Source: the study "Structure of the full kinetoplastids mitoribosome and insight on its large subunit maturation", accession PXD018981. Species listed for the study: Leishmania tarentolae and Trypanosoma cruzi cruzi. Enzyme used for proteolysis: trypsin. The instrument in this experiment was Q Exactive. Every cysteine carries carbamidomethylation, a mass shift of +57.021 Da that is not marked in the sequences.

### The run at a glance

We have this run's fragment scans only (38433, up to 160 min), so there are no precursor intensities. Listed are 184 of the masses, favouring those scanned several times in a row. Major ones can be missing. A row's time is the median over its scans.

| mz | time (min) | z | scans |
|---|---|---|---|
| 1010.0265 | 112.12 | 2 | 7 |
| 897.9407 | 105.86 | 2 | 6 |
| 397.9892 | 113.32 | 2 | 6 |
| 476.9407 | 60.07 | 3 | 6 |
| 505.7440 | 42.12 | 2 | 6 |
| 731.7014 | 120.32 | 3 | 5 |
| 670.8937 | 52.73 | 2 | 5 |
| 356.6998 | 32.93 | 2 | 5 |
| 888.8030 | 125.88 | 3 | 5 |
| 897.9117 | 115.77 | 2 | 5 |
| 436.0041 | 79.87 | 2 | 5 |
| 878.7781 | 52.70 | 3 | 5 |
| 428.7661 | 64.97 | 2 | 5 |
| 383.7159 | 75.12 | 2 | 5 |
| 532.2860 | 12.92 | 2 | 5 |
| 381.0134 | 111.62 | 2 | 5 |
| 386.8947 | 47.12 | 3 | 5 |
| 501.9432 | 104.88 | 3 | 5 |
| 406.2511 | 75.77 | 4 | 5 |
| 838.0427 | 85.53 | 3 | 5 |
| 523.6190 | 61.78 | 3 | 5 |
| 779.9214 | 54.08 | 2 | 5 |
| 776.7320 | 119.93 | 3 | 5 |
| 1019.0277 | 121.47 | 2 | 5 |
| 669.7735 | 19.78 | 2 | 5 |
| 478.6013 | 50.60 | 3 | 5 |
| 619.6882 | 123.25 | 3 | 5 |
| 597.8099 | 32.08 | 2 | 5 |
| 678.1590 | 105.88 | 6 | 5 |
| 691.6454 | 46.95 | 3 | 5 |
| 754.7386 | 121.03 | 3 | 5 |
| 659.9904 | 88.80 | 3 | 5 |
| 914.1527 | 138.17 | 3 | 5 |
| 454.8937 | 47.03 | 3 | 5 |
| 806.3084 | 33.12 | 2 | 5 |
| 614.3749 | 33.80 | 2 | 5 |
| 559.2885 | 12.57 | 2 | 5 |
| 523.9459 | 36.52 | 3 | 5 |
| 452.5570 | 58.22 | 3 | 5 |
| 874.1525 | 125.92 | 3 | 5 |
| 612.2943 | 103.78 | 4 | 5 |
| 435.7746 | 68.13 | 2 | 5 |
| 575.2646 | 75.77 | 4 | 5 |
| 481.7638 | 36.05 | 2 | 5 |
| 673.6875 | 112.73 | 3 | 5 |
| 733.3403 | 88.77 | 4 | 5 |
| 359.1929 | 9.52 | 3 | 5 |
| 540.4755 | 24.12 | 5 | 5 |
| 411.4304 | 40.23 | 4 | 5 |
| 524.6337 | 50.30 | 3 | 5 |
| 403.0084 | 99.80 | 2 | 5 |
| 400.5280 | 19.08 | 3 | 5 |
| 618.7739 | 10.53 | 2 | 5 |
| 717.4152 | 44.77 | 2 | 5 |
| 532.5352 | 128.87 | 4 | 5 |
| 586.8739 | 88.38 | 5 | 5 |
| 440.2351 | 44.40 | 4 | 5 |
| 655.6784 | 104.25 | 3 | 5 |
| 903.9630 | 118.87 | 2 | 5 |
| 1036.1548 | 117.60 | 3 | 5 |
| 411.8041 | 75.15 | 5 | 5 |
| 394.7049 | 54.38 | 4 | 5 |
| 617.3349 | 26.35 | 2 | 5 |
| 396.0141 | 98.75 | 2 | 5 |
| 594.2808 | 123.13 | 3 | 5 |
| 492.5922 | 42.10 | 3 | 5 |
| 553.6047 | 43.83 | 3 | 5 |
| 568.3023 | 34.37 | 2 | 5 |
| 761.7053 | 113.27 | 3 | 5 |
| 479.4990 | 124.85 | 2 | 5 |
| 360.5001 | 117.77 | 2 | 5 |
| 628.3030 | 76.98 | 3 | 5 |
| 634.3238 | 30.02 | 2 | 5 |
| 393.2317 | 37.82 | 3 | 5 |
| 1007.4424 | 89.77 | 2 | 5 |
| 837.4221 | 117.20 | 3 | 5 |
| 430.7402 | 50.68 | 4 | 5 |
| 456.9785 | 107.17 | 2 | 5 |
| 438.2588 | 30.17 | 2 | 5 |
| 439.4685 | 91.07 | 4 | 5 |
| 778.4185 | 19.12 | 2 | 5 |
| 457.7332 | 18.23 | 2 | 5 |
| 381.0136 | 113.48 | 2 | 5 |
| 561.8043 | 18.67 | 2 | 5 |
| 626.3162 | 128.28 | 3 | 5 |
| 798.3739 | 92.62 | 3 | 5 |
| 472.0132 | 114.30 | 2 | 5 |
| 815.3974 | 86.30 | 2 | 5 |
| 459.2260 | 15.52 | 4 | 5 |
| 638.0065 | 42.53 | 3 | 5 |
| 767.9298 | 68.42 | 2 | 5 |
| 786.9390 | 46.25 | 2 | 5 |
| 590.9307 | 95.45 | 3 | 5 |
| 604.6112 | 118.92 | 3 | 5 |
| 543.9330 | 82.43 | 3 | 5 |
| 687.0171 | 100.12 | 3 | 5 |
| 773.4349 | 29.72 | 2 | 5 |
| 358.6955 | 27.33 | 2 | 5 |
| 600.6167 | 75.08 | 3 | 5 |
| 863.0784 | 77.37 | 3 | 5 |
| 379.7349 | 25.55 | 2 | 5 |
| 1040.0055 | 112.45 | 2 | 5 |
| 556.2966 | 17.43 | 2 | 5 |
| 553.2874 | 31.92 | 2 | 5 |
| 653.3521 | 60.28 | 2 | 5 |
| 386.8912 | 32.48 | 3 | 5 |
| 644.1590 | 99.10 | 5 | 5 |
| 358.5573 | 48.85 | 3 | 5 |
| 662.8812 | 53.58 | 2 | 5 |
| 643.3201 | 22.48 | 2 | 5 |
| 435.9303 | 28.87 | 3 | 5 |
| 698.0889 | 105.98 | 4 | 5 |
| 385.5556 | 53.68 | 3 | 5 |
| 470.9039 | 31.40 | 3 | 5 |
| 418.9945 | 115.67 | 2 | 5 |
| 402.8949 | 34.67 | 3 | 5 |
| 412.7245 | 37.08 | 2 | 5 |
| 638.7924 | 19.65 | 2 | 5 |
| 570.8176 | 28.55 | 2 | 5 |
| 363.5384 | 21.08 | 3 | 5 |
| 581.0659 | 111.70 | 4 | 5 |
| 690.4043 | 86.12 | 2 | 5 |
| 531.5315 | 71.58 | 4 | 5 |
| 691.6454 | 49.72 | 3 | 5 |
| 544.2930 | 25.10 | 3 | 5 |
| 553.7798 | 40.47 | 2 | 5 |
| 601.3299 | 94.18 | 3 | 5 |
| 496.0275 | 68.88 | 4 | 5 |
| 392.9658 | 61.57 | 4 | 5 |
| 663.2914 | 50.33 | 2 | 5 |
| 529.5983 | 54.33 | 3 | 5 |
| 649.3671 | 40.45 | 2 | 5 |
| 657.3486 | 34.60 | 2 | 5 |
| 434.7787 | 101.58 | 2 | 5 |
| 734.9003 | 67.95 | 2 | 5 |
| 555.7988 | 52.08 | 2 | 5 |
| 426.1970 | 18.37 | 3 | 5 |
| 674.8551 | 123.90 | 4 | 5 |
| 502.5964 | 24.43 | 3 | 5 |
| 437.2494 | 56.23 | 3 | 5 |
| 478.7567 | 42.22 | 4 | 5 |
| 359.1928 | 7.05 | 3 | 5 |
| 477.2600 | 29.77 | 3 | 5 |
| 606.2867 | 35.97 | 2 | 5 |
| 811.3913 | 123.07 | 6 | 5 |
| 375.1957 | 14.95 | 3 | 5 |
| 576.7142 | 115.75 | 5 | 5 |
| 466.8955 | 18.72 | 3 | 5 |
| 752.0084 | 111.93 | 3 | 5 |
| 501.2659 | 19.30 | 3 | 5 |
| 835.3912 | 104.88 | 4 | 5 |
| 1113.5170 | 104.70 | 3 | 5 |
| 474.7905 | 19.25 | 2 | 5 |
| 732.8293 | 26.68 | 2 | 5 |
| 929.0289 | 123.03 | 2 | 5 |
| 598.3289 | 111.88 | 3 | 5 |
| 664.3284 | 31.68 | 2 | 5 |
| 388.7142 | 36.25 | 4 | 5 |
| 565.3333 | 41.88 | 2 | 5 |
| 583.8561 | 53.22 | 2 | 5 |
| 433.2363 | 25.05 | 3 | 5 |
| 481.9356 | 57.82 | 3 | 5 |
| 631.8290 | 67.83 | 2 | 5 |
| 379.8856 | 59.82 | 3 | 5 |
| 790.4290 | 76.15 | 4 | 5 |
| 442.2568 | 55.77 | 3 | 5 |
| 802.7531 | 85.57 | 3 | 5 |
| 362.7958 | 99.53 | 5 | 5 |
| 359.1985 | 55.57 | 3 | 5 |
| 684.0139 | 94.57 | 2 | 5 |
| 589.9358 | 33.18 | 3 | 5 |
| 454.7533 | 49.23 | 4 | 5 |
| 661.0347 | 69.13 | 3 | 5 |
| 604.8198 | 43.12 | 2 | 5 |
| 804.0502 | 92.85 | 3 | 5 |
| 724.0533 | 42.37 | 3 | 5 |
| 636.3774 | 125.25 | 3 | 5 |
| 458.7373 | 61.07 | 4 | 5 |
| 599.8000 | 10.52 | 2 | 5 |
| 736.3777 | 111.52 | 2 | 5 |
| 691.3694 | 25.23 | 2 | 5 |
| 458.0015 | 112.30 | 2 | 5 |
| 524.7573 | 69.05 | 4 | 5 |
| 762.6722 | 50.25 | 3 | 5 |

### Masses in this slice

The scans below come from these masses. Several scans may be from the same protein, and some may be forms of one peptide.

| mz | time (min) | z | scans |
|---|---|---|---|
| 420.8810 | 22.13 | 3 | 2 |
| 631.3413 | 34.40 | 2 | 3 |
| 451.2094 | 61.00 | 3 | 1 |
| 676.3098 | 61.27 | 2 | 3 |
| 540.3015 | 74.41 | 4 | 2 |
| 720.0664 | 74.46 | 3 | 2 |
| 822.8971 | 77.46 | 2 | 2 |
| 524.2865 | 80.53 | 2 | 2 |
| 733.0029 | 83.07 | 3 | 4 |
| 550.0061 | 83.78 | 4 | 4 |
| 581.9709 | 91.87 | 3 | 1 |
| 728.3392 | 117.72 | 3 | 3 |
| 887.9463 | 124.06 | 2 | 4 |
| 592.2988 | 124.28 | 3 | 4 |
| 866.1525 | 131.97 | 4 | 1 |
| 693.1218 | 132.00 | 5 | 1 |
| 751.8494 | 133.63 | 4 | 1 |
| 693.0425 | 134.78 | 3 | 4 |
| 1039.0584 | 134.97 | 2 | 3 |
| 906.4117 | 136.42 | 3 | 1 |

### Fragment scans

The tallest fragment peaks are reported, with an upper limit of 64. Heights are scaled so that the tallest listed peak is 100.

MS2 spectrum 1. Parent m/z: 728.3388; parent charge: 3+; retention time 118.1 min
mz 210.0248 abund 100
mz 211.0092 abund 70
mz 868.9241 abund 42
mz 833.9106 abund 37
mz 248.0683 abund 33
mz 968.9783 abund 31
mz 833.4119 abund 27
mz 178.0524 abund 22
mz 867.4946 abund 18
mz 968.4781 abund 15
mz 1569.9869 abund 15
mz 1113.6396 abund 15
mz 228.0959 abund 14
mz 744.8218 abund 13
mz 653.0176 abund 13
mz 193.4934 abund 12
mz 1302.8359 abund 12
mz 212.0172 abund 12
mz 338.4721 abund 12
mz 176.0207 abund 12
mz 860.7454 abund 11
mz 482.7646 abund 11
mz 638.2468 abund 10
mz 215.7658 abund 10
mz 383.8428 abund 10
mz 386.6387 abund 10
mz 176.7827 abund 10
Peak assignments: 638.2468 y5 | 833.4119 y14^2 | 868.9241 y15^2 +A | 968.4781 y17^2 +AQ | 248.0683 b2 +SC | 833.9106 y14^2+i | 968.9783 y17^2+i
Sequence: SCAQAGLTEMQRVIESSCR (60%)

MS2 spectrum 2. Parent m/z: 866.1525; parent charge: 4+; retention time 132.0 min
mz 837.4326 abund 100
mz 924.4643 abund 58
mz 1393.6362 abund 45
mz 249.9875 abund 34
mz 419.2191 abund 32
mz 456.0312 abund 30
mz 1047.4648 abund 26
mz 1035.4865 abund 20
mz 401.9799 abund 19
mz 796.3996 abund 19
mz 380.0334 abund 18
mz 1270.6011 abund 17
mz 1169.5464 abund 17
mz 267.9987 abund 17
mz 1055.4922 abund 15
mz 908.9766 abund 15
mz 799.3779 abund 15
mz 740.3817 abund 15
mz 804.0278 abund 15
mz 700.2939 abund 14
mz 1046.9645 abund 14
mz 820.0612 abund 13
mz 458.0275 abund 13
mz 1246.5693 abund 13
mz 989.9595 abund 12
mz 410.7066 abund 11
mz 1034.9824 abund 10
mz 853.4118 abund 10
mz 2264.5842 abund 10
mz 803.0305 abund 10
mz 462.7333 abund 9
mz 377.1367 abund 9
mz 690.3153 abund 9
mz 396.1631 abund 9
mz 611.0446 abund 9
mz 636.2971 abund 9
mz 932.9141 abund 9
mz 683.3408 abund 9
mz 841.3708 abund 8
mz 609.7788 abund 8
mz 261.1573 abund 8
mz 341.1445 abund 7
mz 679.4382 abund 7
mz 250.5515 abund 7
Peak assignments: 740.3817 y7 | 837.4326 y8 +P | 419.2191 y8^2 | 924.4643 y9 +S | 462.7333 y9^2 | 1055.4922 y10 +M | 1169.5464 y11 +N | 1270.6011 y12 +T | 799.3779 y15^2 +LDV | 1034.9824 y19^2 | 690.3153 y19^3 | 1246.5693 b9 | 1393.6362 b10 +F | 932.9141 b14^2 | 1046.9645 b16^2 +LD | 803.0305 b19^3 +VTN | 410.7066 y8-NH3^2 | 341.1445 int(PNE) | 396.1631 int(GSNH) | 700.2939 int(PNEMLD) | 1035.4865 y19^2+i | 1047.4648 b16^2+i
Sequence: AMEKEREWWFPNEMLDVTNMSPGSNHGLR (90%)

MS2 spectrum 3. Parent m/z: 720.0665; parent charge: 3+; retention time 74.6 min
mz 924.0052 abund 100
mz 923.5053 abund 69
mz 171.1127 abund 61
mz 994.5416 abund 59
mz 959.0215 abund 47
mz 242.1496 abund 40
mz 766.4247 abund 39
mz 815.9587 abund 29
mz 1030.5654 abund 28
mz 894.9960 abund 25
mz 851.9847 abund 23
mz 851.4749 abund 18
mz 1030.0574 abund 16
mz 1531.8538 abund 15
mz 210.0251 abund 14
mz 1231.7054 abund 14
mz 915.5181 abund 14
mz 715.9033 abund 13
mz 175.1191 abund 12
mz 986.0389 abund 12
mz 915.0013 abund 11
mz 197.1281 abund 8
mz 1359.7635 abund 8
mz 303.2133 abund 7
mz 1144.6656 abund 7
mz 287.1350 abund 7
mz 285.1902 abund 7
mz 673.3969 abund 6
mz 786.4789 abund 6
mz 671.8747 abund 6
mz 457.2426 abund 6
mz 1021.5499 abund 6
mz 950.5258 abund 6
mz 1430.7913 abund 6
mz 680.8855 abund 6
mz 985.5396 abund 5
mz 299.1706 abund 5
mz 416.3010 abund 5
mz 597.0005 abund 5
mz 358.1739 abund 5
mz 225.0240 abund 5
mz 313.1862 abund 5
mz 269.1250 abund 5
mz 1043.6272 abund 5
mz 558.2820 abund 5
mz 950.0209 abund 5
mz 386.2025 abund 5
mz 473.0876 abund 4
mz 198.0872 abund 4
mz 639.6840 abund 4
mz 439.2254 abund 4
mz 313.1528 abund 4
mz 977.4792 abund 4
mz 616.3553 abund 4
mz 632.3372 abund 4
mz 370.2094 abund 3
Peak assignments: 175.1191 y1 +R | 303.2133 y2 +K | 416.3010 y3 +I | 673.3969 y5 +QE | 786.4789 y6 +I | 915.5181 y7 +E | 1043.6272 y8 +K | 1144.6656 y9 +T | 1231.7054 y10 +S | 616.3553 y10^2 | 1359.7635 y11 +Q | 1430.7913 y12 +A | 715.9033 y12^2 | 1531.8538 y13 +T | 766.4247 y13^2 | 815.9587 y14^2 +V | 851.4749 y15^2 +A | 894.9960 y16^2 +S | 923.5053 y17^2 +G | 959.0215 y18^2 +A | 639.6840 y18^3 | 994.5416 y19^2 +A | 1030.0574 y20^2 +A | 171.1127 b2 +VA | 242.1496 b3 +A | 313.1862 b4 +A | 370.2094 b5 +G | 457.2426 b6 +S | 671.8747 y11-NH3^2 | 915.0013 y17-NH3^2 | 950.0209 y18-H2O^2 | 950.5258 y18-NH3^2 | 985.5396 y19-H2O^2 | 986.0389 y19-NH3^2 | 1021.5499 y20-NH3^2 | 439.2254 b6-H2O | 285.1902 a4 | 269.1250 int(AQS-H2O) | 287.1350 int(AQS) | 924.0052 y17^2+i | 1030.5654 y20^2+i
Sequence: VAAAGSAVTAQSTKEIQEIKR (99%)

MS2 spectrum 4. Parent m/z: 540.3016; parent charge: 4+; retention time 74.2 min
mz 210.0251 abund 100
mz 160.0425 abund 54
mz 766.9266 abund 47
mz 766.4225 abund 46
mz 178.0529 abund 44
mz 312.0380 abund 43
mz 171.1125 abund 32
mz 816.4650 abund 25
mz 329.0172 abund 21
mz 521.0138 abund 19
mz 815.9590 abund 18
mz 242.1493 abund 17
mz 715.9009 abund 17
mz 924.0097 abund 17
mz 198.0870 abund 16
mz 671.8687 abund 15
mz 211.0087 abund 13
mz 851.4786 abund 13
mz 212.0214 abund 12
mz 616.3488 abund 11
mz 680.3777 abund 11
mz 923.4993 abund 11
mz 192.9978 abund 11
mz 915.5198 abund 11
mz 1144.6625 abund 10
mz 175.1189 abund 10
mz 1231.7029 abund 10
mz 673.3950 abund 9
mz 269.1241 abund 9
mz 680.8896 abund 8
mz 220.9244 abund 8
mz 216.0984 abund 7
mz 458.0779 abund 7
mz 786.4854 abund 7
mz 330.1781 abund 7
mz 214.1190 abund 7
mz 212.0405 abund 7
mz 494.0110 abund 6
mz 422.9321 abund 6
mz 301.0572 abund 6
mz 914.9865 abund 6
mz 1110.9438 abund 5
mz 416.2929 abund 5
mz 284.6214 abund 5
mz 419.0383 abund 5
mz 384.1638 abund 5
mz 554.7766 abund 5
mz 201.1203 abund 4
Same neutral mass as scan 3, in a different charge state and at about the same time. The peaks in common include that scan's y9, y10, y10^2, y12^2, y13^2, y14^2, y15^2 and y17^2.
Peak assignments: 175.1189 y1 +R | 416.2929 y3 +IK | 673.3950 y5 +QE | 786.4854 y6 +I | 915.5198 y7 +E | 1144.6625 y9 +TK | 1231.7029 y10 +S | 616.3488 y10^2 | 680.3777 y11^2 +Q | 715.9009 y12^2 +A | 766.4225 y13^2 +T | 815.9590 y14^2 +V | 851.4786 y15^2 +A | 923.4993 y17^2 +GS | 171.1125 b2 +VA | 242.1493 b3 +A | 671.8687 y11-NH3^2 | 914.9865 y17-NH3^2 | 198.0870 int(AGS-H2O) | 214.1190 int(AAA) | 216.0984 int(AGS) | 766.9266 y13^2+i | 816.4650 y14^2+i
Sequence: VAAAGSAVTAQSTKEIQEIKR (99%)

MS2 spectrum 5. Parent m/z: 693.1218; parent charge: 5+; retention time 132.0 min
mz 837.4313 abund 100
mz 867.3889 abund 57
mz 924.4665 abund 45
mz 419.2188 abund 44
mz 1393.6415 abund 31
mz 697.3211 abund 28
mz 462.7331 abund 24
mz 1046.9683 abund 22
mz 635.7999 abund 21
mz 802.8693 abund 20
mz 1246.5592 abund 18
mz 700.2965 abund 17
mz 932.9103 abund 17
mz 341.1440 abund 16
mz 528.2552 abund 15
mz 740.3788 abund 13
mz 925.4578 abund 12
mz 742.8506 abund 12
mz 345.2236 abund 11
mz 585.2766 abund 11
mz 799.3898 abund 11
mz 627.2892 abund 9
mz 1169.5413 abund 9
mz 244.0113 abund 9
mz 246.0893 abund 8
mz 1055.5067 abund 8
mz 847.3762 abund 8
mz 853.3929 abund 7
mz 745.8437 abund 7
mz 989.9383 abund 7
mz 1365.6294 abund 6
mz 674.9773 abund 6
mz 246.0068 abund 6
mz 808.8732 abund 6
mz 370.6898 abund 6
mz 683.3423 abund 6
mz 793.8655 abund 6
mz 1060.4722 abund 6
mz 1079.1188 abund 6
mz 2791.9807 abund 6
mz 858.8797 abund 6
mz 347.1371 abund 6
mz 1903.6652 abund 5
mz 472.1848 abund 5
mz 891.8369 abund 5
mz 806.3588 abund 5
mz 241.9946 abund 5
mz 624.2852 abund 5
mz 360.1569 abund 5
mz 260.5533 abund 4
The same neutral mass as scan 2, in a different charge state and at about the same time. Recurring here: that scan's y7, y8, y8^2, y9, y9^2, y10, y11 and y15^2.
Peak assignments: 345.2236 y3 +GLR | 740.3788 y7 | 370.6898 y7^2 | 837.4313 y8 +P | 419.2188 y8^2 | 924.4665 y9 +S | 462.7331 y9^2 | 1055.5067 y10 +M | 528.2552 y10^2 | 1169.5413 y11 +N | 585.2766 y11^2 | 635.7999 y12^2 +T | 742.8506 y14^2 +DV | 799.3898 y15^2 +L | 1246.5592 b9 | 1393.6415 b10 +F | 697.3211 b10^2 | 745.8437 b11^2 +P | 802.8693 b12^2 +N | 867.3889 b13^2 +E | 932.9103 b14^2 +M | 1046.9683 b16^2 +LD | 627.2892 y12-NH3^2 | 793.8655 b12-H2O^2 | 858.8797 b13-NH3^2 | 1365.6294 a10 | 246.0893 int(NM) | 341.1440 int(PNE) | 347.1371 int(TNM) | 360.1569 int(MLD) | 472.1848 int(PNEM) | 700.2965 int(PNEMLD)
Sequence: AMEKEREWWFPNEMLDVTNMSPGSNHGLR (99%)

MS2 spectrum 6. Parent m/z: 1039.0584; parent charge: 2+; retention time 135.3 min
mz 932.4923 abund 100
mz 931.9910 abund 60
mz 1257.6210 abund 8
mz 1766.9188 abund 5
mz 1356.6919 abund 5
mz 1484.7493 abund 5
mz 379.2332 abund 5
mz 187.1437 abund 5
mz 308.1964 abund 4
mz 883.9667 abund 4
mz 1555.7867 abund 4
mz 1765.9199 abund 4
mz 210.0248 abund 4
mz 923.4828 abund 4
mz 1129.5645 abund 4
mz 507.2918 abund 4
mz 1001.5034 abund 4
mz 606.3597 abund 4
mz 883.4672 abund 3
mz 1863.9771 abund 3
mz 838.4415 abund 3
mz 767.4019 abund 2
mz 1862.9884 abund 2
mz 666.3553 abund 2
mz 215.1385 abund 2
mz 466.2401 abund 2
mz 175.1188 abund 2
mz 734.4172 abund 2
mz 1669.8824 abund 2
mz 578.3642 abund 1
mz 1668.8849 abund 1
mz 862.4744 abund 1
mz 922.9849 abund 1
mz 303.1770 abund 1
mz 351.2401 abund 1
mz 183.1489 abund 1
Peak assignments: 175.1188 y1 +R | 303.1770 y2 +Q | 466.2401 y3 +Y | 666.3553 y5 +SL | 767.4019 y6 +T | 838.4415 y7 +A | 1001.5034 y8 +Y | 1129.5645 y9 +Q | 1257.6210 y10 +Q | 1356.6919 y11 +V | 1484.7493 y12 +Q | 1555.7867 y13 +A | 1765.9199 y15 +PL | 883.4672 y15^2 | 1862.9884 y16 +P | 931.9910 y16^2 | 215.1385 b2 +TI | 922.9849 y16-H2O^2 | 923.4828 y16-NH3^2 | 187.1437 a2 | 308.1964 int(IPP) | 379.2332 int(PPLA) | 507.2918 int(PPLAQ) | 606.3597 int(PPLAQV) | 883.9667 y15^2+i | 932.4923 y16^2+i | 1766.9188 y15+i | 1863.9771 y16+i
Sequence: TIPPLAQVQQYATSLYQR (99%)

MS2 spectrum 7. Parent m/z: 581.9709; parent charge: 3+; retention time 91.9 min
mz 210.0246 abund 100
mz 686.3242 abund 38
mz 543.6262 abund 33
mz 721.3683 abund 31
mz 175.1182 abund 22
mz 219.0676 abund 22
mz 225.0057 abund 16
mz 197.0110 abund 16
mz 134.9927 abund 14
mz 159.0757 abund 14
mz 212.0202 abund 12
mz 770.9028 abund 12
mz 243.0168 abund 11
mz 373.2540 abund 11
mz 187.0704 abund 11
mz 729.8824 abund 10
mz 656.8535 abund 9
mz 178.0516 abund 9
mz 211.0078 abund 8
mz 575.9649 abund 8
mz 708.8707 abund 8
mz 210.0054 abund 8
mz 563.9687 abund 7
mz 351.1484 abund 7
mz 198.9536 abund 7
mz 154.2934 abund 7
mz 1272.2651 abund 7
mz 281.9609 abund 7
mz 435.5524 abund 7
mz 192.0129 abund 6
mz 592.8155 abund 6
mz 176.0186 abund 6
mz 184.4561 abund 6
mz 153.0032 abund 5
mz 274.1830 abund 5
Peak assignments: 175.1182 y1 +R | 274.1830 y2 +V | 373.2540 y3 +V | 729.8824 y12^2 | 543.6262 y14^3 +AV | 187.0704 b2 +DA | 686.3242 b12^2 | 656.8535 y11-NH3^2 | 721.3683 y12-NH3^2 | 770.9028 y13-NH3^2 | 159.0757 a2 | 575.9649 p-H2O^3
Sequence: DAVEEETRRVADVVR (90%)

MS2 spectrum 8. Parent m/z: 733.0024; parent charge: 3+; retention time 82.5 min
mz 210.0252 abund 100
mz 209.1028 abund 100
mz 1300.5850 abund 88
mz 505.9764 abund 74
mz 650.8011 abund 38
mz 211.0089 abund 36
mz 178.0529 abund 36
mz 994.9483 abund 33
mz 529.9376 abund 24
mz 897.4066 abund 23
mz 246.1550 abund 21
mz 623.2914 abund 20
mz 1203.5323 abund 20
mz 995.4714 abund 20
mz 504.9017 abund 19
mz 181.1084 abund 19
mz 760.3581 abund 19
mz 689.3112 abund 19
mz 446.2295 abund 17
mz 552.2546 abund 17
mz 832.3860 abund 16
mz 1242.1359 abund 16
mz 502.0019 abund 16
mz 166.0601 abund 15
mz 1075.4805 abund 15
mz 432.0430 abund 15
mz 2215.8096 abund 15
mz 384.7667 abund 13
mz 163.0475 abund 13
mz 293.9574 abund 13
Peak assignments: 246.1550 y2 +AR | 446.2295 y4 +AE | 832.3860 y7 +AEW | 1075.4805 y9 +NE | 1203.5323 y11 +GA | 1300.5850 y12 +P | 650.8011 y12^2 | 994.9483 y17^2 | 209.1028 b2 +AH | 623.2914 b5 +WEV | 760.3581 b6 +H | 897.4066 b7 +H | 181.1084 a2 | 552.2546 int(HWEV)
Sequence: AHWEVHHPGANEAEWAEAR (99%)

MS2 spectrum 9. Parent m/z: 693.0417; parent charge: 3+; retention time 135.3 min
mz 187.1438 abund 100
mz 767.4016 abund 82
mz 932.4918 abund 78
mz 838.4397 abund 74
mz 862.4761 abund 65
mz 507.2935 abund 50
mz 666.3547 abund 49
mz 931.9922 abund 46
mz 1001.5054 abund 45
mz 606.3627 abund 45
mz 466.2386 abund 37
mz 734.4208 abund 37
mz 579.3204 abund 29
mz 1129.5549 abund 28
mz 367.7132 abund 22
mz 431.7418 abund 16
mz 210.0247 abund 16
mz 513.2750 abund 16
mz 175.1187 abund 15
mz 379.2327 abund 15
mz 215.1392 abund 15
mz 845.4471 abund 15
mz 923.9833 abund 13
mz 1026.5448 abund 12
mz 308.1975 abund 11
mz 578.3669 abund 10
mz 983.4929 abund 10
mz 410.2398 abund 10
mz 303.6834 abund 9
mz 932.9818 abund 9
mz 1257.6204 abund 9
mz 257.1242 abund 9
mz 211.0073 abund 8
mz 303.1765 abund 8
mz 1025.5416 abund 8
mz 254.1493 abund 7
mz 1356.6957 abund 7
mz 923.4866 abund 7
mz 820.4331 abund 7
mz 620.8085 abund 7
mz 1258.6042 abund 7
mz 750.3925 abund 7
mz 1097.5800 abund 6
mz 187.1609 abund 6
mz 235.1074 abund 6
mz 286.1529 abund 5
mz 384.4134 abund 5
The same neutral mass as scan 6, at another charge and at about the same time. Shared peaks include scan 6's y5, y6, y7, y8, y9, y10, y11 and y16^2.
Peak assignments: 175.1187 y1 +R | 303.1765 y2 +Q | 466.2386 y3 +Y | 579.3204 y4 +L | 666.3547 y5 +S | 767.4016 y6 +T | 838.4397 y7 +A | 1001.5054 y8 +Y | 1129.5549 y9 +Q | 1257.6204 y10 +Q | 1356.6957 y11 +V | 931.9922 y16^2 | 215.1392 b2 +TI | 286.1529 y2-NH3 | 820.4331 y7-H2O | 983.4929 y8-H2O | 620.8085 y10-NH3^2 | 923.4866 y16-NH3^2 | 187.1438 a2 | 235.1074 int(YA) | 257.1242 int(QQ) | 308.1975 int(IPP) | 379.2327 int(PPLA) | 410.2398 int(PLAQ) | 507.2935 int(PPLAQ) | 606.3627 int(PPLAQV) | 923.9833 y16-NH3^2+i | 932.4918 y16^2+i
Sequence: TIPPLAQVQQYATSLYQR (99%)

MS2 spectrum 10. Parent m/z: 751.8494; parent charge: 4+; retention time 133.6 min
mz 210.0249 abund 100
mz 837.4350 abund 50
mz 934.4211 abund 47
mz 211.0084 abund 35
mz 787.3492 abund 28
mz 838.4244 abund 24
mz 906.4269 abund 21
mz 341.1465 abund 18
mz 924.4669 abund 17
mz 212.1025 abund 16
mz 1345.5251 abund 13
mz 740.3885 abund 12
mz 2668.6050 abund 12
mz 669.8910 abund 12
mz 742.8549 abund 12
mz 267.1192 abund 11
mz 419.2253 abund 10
Peak assignments: 740.3885 y7 | 837.4350 y8 +P | 419.2253 y8^2 | 924.4669 y9 +S | 742.8549 y14^2 | 906.4269 y23^3 | 787.3492 b5 | 934.4211 b6 +F | 212.1025 int(PN) | 341.1465 int(PNE)
Sequence: EREWWFPNEMLDVTNMSPGSNHGLR picked at isotope +2 (90%)

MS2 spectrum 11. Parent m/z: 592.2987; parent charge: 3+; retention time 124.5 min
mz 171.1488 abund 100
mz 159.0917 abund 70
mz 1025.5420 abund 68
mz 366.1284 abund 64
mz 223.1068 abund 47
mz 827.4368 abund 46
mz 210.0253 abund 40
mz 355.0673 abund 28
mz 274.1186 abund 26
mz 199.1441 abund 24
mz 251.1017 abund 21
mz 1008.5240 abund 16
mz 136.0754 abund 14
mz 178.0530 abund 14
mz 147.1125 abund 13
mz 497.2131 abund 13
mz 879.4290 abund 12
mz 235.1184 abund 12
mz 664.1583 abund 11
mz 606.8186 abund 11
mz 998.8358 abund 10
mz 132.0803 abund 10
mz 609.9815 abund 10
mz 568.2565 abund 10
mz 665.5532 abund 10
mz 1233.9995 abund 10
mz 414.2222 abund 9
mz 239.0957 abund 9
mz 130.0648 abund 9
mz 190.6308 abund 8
Peak assignments: 147.1125 y1 +K | 827.4368 y7 | 414.2222 y7^2 | 1025.5420 y9 +PT | 199.1441 b2 +VV | 1008.5240 y9-NH3 | 171.1488 a2 | 223.1068 int(SY-CO) | 235.1184 int(PH) | 251.1017 int(SY) | 366.1284 int(SYD) | 497.2131 int(PHFD) | 136.0754 Y immonium | 159.0917 W immonium
Sequence: VVSYDWPTPHFDALK (90%)

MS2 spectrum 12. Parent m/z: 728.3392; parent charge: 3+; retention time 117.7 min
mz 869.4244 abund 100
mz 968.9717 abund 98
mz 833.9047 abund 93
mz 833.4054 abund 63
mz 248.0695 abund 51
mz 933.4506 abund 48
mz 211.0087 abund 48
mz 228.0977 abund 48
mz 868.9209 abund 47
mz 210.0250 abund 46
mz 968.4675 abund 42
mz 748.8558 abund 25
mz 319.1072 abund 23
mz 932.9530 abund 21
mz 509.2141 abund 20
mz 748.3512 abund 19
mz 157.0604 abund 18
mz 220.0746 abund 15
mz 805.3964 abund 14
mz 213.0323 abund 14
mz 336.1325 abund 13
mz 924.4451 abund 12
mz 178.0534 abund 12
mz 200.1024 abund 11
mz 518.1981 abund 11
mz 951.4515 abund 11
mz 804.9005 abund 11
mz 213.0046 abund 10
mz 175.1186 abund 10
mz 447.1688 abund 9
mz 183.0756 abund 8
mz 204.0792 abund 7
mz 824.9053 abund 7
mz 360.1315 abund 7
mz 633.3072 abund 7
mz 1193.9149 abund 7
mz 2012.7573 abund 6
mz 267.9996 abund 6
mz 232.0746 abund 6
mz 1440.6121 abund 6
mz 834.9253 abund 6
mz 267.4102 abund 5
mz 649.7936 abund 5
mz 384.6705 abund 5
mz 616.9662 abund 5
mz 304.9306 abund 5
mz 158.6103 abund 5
Peak assignments: 175.1186 y1 +R | 509.2141 y4 +SSC | 633.3072 y10^2 | 748.3512 y12^2 +TE | 804.9005 y13^2 +L | 833.4054 y14^2 +G | 868.9209 y15^2 +A | 932.9530 y16^2 +Q | 968.4675 y17^2 +A | 248.0695 b2 +SC | 319.1072 b3 +A | 447.1688 b4 +Q | 518.1981 b5 +A | 924.4451 y16-NH3^2 | 220.0746 a2 | 360.1315 int(CAQ) | 748.8558 y12^2+i | 805.3964 y13^2+i | 833.9047 y14^2+i
Sequence: SCAQAGLTEMQRVIESSCR (99%)

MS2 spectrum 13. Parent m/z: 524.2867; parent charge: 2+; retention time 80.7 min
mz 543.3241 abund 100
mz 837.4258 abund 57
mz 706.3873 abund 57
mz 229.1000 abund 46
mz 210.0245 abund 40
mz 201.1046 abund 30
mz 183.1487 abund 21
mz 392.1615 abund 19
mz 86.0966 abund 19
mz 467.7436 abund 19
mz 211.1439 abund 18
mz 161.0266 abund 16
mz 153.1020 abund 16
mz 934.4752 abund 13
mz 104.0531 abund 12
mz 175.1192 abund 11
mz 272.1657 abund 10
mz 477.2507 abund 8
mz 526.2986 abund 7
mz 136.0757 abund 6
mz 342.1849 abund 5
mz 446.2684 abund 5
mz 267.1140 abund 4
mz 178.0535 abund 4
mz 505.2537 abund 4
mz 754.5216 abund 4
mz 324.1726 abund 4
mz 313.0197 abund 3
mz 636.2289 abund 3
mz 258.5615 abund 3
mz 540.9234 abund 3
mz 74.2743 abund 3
Peak assignments: 175.1192 y1 +R | 446.2684 y4 +ATV | 543.3241 y5 +P | 272.1657 y5^2 | 706.3873 y6 +Y | 837.4258 y7 +M | 934.4752 y8 +P | 467.7436 y8^2 | 211.1439 b2 +LP | 342.1849 b3 +M | 505.2537 b4 +Y | 526.2986 y5-NH3 | 324.1726 b3-H2O | 183.1487 a2 | 477.2507 a4 | 201.1046 int(PM-CO) | 229.1000 int(PM) | 392.1615 int(PMY) | 86.0966 L/I immonium | 104.0531 M immonium | 136.0757 Y immonium
Sequence: LPMYPATVR (99%)

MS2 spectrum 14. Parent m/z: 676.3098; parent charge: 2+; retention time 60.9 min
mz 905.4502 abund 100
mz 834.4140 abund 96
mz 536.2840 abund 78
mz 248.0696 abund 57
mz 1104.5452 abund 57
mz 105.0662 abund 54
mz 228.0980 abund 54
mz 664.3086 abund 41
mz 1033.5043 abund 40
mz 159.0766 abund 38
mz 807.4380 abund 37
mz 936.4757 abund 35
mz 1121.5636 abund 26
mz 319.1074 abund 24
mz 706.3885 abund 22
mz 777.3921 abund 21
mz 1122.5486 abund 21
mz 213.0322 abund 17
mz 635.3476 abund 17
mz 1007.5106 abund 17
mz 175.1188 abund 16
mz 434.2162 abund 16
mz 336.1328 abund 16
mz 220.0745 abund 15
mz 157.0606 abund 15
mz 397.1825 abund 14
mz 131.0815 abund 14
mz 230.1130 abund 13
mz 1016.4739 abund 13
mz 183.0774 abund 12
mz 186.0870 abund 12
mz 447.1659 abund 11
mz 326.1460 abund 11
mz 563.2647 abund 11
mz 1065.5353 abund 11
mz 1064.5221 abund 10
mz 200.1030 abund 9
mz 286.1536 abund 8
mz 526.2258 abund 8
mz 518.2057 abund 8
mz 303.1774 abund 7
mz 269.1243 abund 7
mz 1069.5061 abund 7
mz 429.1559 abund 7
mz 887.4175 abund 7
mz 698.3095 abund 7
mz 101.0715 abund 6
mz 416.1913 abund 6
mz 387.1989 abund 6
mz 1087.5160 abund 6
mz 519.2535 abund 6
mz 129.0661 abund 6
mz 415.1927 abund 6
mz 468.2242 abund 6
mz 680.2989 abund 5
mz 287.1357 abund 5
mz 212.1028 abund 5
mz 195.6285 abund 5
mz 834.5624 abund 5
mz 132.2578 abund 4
Relative to scan 12, the neutral mass is about 831.39 Da lighter. Shared peaks include that scan's b2, b3, b4, b5 and y1.
Peak assignments: 175.1188 y1 +R | 303.1774 y2 +Q | 434.2162 y3 +M | 563.2647 y4 +E | 664.3086 y5 +T | 777.3921 y6 +L | 834.4140 y7 +G | 905.4502 y8 +A | 1033.5043 y9 +Q | 1104.5452 y10 +A | 248.0696 b2 +SC | 319.1074 b3 +A | 447.1659 b4 +Q | 518.2057 b5 +A | 286.1536 y2-NH3 | 1016.4739 y9-NH3 | 1087.5160 y10-NH3 | 429.1559 b4-H2O | 220.0745 a2 | 129.0661 int(AG) | 200.1030 int(AQ) | 101.0715 Q immonium
Sequence: SCAQAGLTEMQR (99%)

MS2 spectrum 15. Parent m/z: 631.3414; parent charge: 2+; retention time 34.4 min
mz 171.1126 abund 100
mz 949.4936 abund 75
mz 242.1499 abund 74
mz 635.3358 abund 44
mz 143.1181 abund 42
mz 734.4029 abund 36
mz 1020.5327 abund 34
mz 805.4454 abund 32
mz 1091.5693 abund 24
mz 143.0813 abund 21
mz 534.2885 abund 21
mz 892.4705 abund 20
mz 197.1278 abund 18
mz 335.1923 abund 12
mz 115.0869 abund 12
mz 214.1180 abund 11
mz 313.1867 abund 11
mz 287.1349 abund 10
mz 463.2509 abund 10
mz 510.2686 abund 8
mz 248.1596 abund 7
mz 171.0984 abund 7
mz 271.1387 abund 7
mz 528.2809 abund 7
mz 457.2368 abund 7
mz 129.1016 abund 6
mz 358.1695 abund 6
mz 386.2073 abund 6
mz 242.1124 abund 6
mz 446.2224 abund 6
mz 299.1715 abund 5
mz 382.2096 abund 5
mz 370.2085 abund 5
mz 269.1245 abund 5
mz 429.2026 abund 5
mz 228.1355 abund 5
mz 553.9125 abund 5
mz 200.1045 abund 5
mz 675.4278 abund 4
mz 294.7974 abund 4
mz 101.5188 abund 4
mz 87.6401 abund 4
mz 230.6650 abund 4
Against scan 4, this peptide measures about 896.51 Da lighter. Shared peaks include that scan's b2 and b3. Moved by the same mass: scan 4's y9 to 248.1596 (y2 here), y10 to 335.1923 (y3 here).
Peak assignments: 248.1596 y2 +TK | 335.1923 y3 +S | 463.2509 y4 +Q | 534.2885 y5 +A | 635.3358 y6 +T | 734.4029 y7 +V | 805.4454 y8 +A | 892.4705 y9 +S | 949.4936 y10 +G | 1020.5327 y11 +A | 1091.5693 y12 +A | 171.1126 b2 +VA | 242.1499 b3 +A | 313.1867 b4 +A | 370.2085 b5 +G | 457.2368 b6 +S | 528.2809 b7 +A | 129.1016 y1-H2O | 446.2224 y4-NH3 | 510.2686 b7-H2O | 143.1181 a2 | 115.0869 int(AA-CO) | 143.0813 int(AA) | 200.1045 int(AQ) | 214.1180 int(AAA) | 269.1245 int(AQS-H2O) | 271.1387 int(AAAG) | 287.1349 int(AQS)
Sequence: VAAAGSAVTAQSTK (99%)

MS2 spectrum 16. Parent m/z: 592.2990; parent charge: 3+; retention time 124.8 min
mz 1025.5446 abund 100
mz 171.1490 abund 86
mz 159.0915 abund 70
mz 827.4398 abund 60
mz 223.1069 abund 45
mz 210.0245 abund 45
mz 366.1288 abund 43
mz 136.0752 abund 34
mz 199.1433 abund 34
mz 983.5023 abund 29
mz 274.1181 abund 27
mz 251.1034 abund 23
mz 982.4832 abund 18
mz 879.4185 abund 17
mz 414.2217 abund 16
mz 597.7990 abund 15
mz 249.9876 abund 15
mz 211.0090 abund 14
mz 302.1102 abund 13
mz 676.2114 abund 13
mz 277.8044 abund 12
Same precursor as scan 11 and at about the same time. Recurring here: that scan's b2, y7, y7^2 and y9.
Peak assignments: 827.4398 y7 | 414.2217 y7^2 | 1025.5446 y9 +PT | 199.1433 b2 +VV | 597.7990 y10-NH3^2 | 171.1490 a2 | 223.1069 int(SY-CO) | 251.1034 int(SY) | 366.1288 int(SYD) | 136.0752 Y immonium | 159.0915 W immonium
Sequence: VVSYDWPTPHFDALK (60%)

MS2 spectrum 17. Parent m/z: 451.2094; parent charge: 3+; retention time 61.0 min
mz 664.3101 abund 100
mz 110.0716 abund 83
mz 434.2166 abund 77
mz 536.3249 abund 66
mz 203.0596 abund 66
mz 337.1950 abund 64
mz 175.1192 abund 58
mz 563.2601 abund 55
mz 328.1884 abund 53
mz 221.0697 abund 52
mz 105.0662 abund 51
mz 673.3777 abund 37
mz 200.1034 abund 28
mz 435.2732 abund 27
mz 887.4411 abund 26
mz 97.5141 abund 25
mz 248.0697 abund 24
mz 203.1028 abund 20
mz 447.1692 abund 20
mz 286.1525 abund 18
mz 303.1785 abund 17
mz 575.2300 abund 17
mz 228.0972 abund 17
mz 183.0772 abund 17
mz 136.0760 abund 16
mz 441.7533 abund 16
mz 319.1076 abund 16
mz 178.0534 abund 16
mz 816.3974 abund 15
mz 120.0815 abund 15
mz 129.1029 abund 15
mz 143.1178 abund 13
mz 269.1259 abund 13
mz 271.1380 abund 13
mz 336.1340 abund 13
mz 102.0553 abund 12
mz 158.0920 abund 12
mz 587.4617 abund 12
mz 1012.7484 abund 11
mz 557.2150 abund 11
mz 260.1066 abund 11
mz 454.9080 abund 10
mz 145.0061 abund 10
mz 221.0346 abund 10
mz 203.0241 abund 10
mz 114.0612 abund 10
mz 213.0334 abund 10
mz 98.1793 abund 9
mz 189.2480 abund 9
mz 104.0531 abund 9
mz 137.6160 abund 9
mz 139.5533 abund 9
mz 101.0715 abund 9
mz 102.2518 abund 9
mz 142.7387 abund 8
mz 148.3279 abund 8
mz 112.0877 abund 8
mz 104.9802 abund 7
Same neutral mass as scan 14, in a different charge state and at about the same time. The peaks in common include that scan's b2, b3, b4, y1, y2, y3, y4 and y5.
Peak assignments: 175.1192 y1 +R | 303.1785 y2 +Q | 434.2166 y3 +M | 563.2601 y4 +E | 664.3101 y5 +T | 248.0697 b2 +SC | 319.1076 b3 +A | 447.1692 b4 +Q | 575.2300 b6 +AG | 158.0920 y1-NH3 | 286.1525 y2-NH3 | 816.3974 y7-H2O | 887.4411 y8-H2O | 557.2150 b6-H2O | 271.1380 int(AQA) | 101.0715 Q immonium | 102.0553 E immonium | 104.0531 M immonium | 112.0877 R-NH3 immonium
Sequence: SCAQAGLTEMQR (99%)

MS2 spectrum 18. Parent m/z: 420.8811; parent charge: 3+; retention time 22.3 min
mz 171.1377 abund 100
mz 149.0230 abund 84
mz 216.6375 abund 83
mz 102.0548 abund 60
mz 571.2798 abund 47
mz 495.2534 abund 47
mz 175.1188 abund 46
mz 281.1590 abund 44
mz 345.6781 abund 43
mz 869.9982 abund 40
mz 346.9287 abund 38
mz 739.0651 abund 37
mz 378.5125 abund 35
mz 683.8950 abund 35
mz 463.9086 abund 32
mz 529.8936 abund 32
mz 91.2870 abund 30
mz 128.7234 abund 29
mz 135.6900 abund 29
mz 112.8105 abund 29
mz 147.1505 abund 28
Peak assignments: 175.1188 y1 +R | 216.6375 y3^2 +TR | 281.1590 y4^2 +E | 345.6781 y5^2 +E | 495.2534 y8^2 +AVE | 571.2798 b5 | 102.0548 E immonium
Sequence: RDAVEEETRR (99%)

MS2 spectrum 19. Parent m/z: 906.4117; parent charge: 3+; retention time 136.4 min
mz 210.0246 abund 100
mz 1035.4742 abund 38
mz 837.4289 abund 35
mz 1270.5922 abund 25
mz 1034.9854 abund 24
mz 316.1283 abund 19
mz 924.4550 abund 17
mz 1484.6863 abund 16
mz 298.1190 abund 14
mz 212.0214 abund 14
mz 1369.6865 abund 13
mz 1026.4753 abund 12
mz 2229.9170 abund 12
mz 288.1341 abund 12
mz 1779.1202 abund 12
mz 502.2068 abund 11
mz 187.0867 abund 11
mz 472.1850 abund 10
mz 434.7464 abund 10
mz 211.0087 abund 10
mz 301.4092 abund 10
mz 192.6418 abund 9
Relative to scan 5, the neutral mass is about 744.36 Da lighter. Recurring here: scan 5's y8 and y9. Shifted by that mass: scan 5's b9 to 502.2068 (b3 here).
Peak assignments: 837.4289 y8 | 924.4550 y9 +S | 1270.5922 y12 +TNM | 1484.6863 y14 +DV | 1034.9854 y19^2 | 316.1283 b2 +EW | 502.2068 b3 +W | 298.1190 b2-H2O | 288.1341 a2 | 472.1850 int(PNEM)
Sequence: EWWFPNEMLDVTNMSPGSNHGLR (90%)

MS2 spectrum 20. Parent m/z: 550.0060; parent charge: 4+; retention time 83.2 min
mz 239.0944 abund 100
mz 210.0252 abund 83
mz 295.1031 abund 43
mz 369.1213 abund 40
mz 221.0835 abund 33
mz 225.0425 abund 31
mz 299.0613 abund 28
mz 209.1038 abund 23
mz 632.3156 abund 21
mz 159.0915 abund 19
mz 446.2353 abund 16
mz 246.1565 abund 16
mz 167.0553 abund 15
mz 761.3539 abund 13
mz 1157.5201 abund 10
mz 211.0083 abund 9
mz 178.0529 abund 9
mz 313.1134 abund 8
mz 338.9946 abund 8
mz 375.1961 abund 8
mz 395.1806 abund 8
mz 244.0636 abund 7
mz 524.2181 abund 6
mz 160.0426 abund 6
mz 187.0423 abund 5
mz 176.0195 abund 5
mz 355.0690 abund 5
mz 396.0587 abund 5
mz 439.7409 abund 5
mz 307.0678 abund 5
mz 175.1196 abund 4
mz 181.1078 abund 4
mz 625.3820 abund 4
Same neutral mass as scan 8, in a different charge state. Shared peaks include scan 8's b2, y2 and y4.
Peak assignments: 175.1196 y1 +R | 246.1565 y2 +A | 375.1961 y3 +E | 446.2353 y4 +A | 632.3156 y5 +W | 761.3539 y6 +E | 209.1038 b2 +AH | 395.1806 b3 +W | 524.2181 b4 +E | 181.1078 a2 | 159.0915 W immonium
Sequence: AHWEVHHPGANEAEWAEAR (99%)

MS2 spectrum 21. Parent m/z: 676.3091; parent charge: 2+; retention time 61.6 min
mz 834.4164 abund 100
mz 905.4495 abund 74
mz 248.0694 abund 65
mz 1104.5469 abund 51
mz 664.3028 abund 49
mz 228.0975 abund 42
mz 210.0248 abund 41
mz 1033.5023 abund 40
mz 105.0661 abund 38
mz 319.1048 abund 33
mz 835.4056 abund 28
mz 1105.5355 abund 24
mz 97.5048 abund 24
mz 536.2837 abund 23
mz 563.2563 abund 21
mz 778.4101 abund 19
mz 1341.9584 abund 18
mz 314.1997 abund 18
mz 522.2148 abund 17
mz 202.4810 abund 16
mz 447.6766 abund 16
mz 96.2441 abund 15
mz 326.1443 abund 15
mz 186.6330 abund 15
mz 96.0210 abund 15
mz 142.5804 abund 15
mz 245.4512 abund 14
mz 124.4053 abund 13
Same precursor as scan 14. Shared peaks include scan 14's b2, b3, y4, y5, y7, y8, y9 and y10.
Peak assignments: 563.2563 y4 | 664.3028 y5 +T | 834.4164 y7 +GL | 905.4495 y8 +A | 1033.5023 y9 +Q | 1104.5469 y10 +A | 248.0694 b2 +SC | 319.1048 b3 +A
Sequence: SCAQAGLTEMQR (99%)

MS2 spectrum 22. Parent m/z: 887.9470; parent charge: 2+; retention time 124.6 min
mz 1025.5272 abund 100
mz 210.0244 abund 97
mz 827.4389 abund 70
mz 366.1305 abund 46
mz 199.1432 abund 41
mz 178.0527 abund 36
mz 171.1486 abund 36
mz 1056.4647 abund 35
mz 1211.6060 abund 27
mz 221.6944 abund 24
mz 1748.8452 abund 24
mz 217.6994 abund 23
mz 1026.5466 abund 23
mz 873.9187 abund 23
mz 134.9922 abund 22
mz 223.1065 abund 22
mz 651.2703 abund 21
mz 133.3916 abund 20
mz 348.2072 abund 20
The same neutral mass as scan 11, at another charge and at about the same time. Shared peaks include that scan's b2, y7 and y9.
Peak assignments: 827.4389 y7 | 1025.5272 y9 +PT | 1211.6060 y10 +W | 199.1432 b2 +VV | 171.1486 a2 | 366.1305 int(SYD)
Sequence: VVSYDWPTPHFDALK (90%)

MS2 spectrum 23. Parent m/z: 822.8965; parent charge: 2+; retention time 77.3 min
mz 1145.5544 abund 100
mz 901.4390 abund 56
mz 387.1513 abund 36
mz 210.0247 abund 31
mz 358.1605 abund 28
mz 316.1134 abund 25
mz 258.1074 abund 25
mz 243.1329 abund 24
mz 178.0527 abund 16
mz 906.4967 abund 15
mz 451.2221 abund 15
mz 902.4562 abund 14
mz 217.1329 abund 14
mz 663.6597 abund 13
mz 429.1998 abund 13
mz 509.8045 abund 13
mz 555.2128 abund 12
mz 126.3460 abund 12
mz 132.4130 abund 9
Peak assignments: 901.4390 y9 | 451.2221 y9^2 | 1145.5544 y11 +PF | 243.1329 b2 +IE | 358.1605 b3 +D | 429.1998 b4 +A | 258.1074 int(DAA) | 316.1134 int(EDA) | 387.1513 int(EDAA)
Sequence: IEDAAPFPAATDNNAK (90%)

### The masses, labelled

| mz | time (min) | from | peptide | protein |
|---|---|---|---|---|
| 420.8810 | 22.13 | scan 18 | RDAVEEETRR | Uncharacterized protein (A0A2V2XCZ8) |
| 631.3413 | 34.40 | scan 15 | VAAAGSAVTAQSTK | Uncharacterized protein (A0A2V2XCZ8) |
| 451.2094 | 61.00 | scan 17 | SCAQAGLTEMQR | Uncharacterized protein (A0A2V2XCZ8) |
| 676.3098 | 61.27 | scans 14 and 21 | SCAQAGLTEMQR | Uncharacterized protein (A0A2V2XCZ8) |
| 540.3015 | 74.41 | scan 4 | VAAAGSAVTAQSTKEIQEIKR | Uncharacterized protein (A0A2V2XCZ8) |
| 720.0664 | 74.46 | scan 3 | VAAAGSAVTAQSTKEIQEIKR | Uncharacterized protein (A0A2V2XCZ8) |
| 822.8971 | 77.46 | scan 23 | IEDAAPFPAATDNNAK | Uncharacterized protein (A0A2V2XCZ8) |
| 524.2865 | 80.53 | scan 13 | LPMYPATVR | Uncharacterized protein (A0A2V2XCZ8) |
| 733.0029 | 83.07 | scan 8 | AHWEVHHPGANEAEWAEAR | Uncharacterized protein (A0A2V2XCZ8) |
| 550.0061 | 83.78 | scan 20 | AHWEVHHPGANEAEWAEAR | Uncharacterized protein (A0A2V2XCZ8) |
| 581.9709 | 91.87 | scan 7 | DAVEEETRRVADVVR | Uncharacterized protein (A0A2V2XCZ8) |
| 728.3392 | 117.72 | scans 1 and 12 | SCAQAGLTEMQRVIESSCR | Uncharacterized protein (A0A2V2XCZ8) |
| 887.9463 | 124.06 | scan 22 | VVSYDWPTPHFDALK | Uncharacterized protein (A0A2V2XCZ8) |
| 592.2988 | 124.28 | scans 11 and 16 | VVSYDWPTPHFDALK | Uncharacterized protein (A0A2V2XCZ8) |
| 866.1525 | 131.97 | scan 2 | AMEKEREWWFPNEMLDVTNMSPGSNHGLR | Uncharacterized protein (A0A2V2XCZ8) |
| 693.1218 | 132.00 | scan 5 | AMEKEREWWFPNEMLDVTNMSPGSNHGLR | Uncharacterized protein (A0A2V2XCZ8) |
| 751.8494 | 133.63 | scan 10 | EREWWFPNEMLDVTNMSPGSNHGLR picked at isotope +2 | Uncharacterized protein (A0A2V2XCZ8) |
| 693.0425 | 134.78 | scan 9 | TIPPLAQVQQYATSLYQR | Uncharacterized protein (A0A2V2XCZ8) |
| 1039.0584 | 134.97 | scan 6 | TIPPLAQVQQYATSLYQR | Uncharacterized protein (A0A2V2XCZ8) |
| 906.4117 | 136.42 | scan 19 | EWWFPNEMLDVTNMSPGSNHGLR | Uncharacterized protein (A0A2V2XCZ8) |

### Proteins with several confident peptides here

- Scans 2, 3, 4, 5, 6, 7, 8, 9, 10, 11, 12, 13, 14, 15, 17, 18, 19, 20, 21, 22 and 23: 14 peptides of Uncharacterized protein (C3747_22g74, A0A2V2XCZ8, Trypanosoma cruzi). These scans cover residues 626-640, 643-663, 684-733, 889-926 and 933-970 of its 1152 residues. Scans 1 and 16 may belong here too.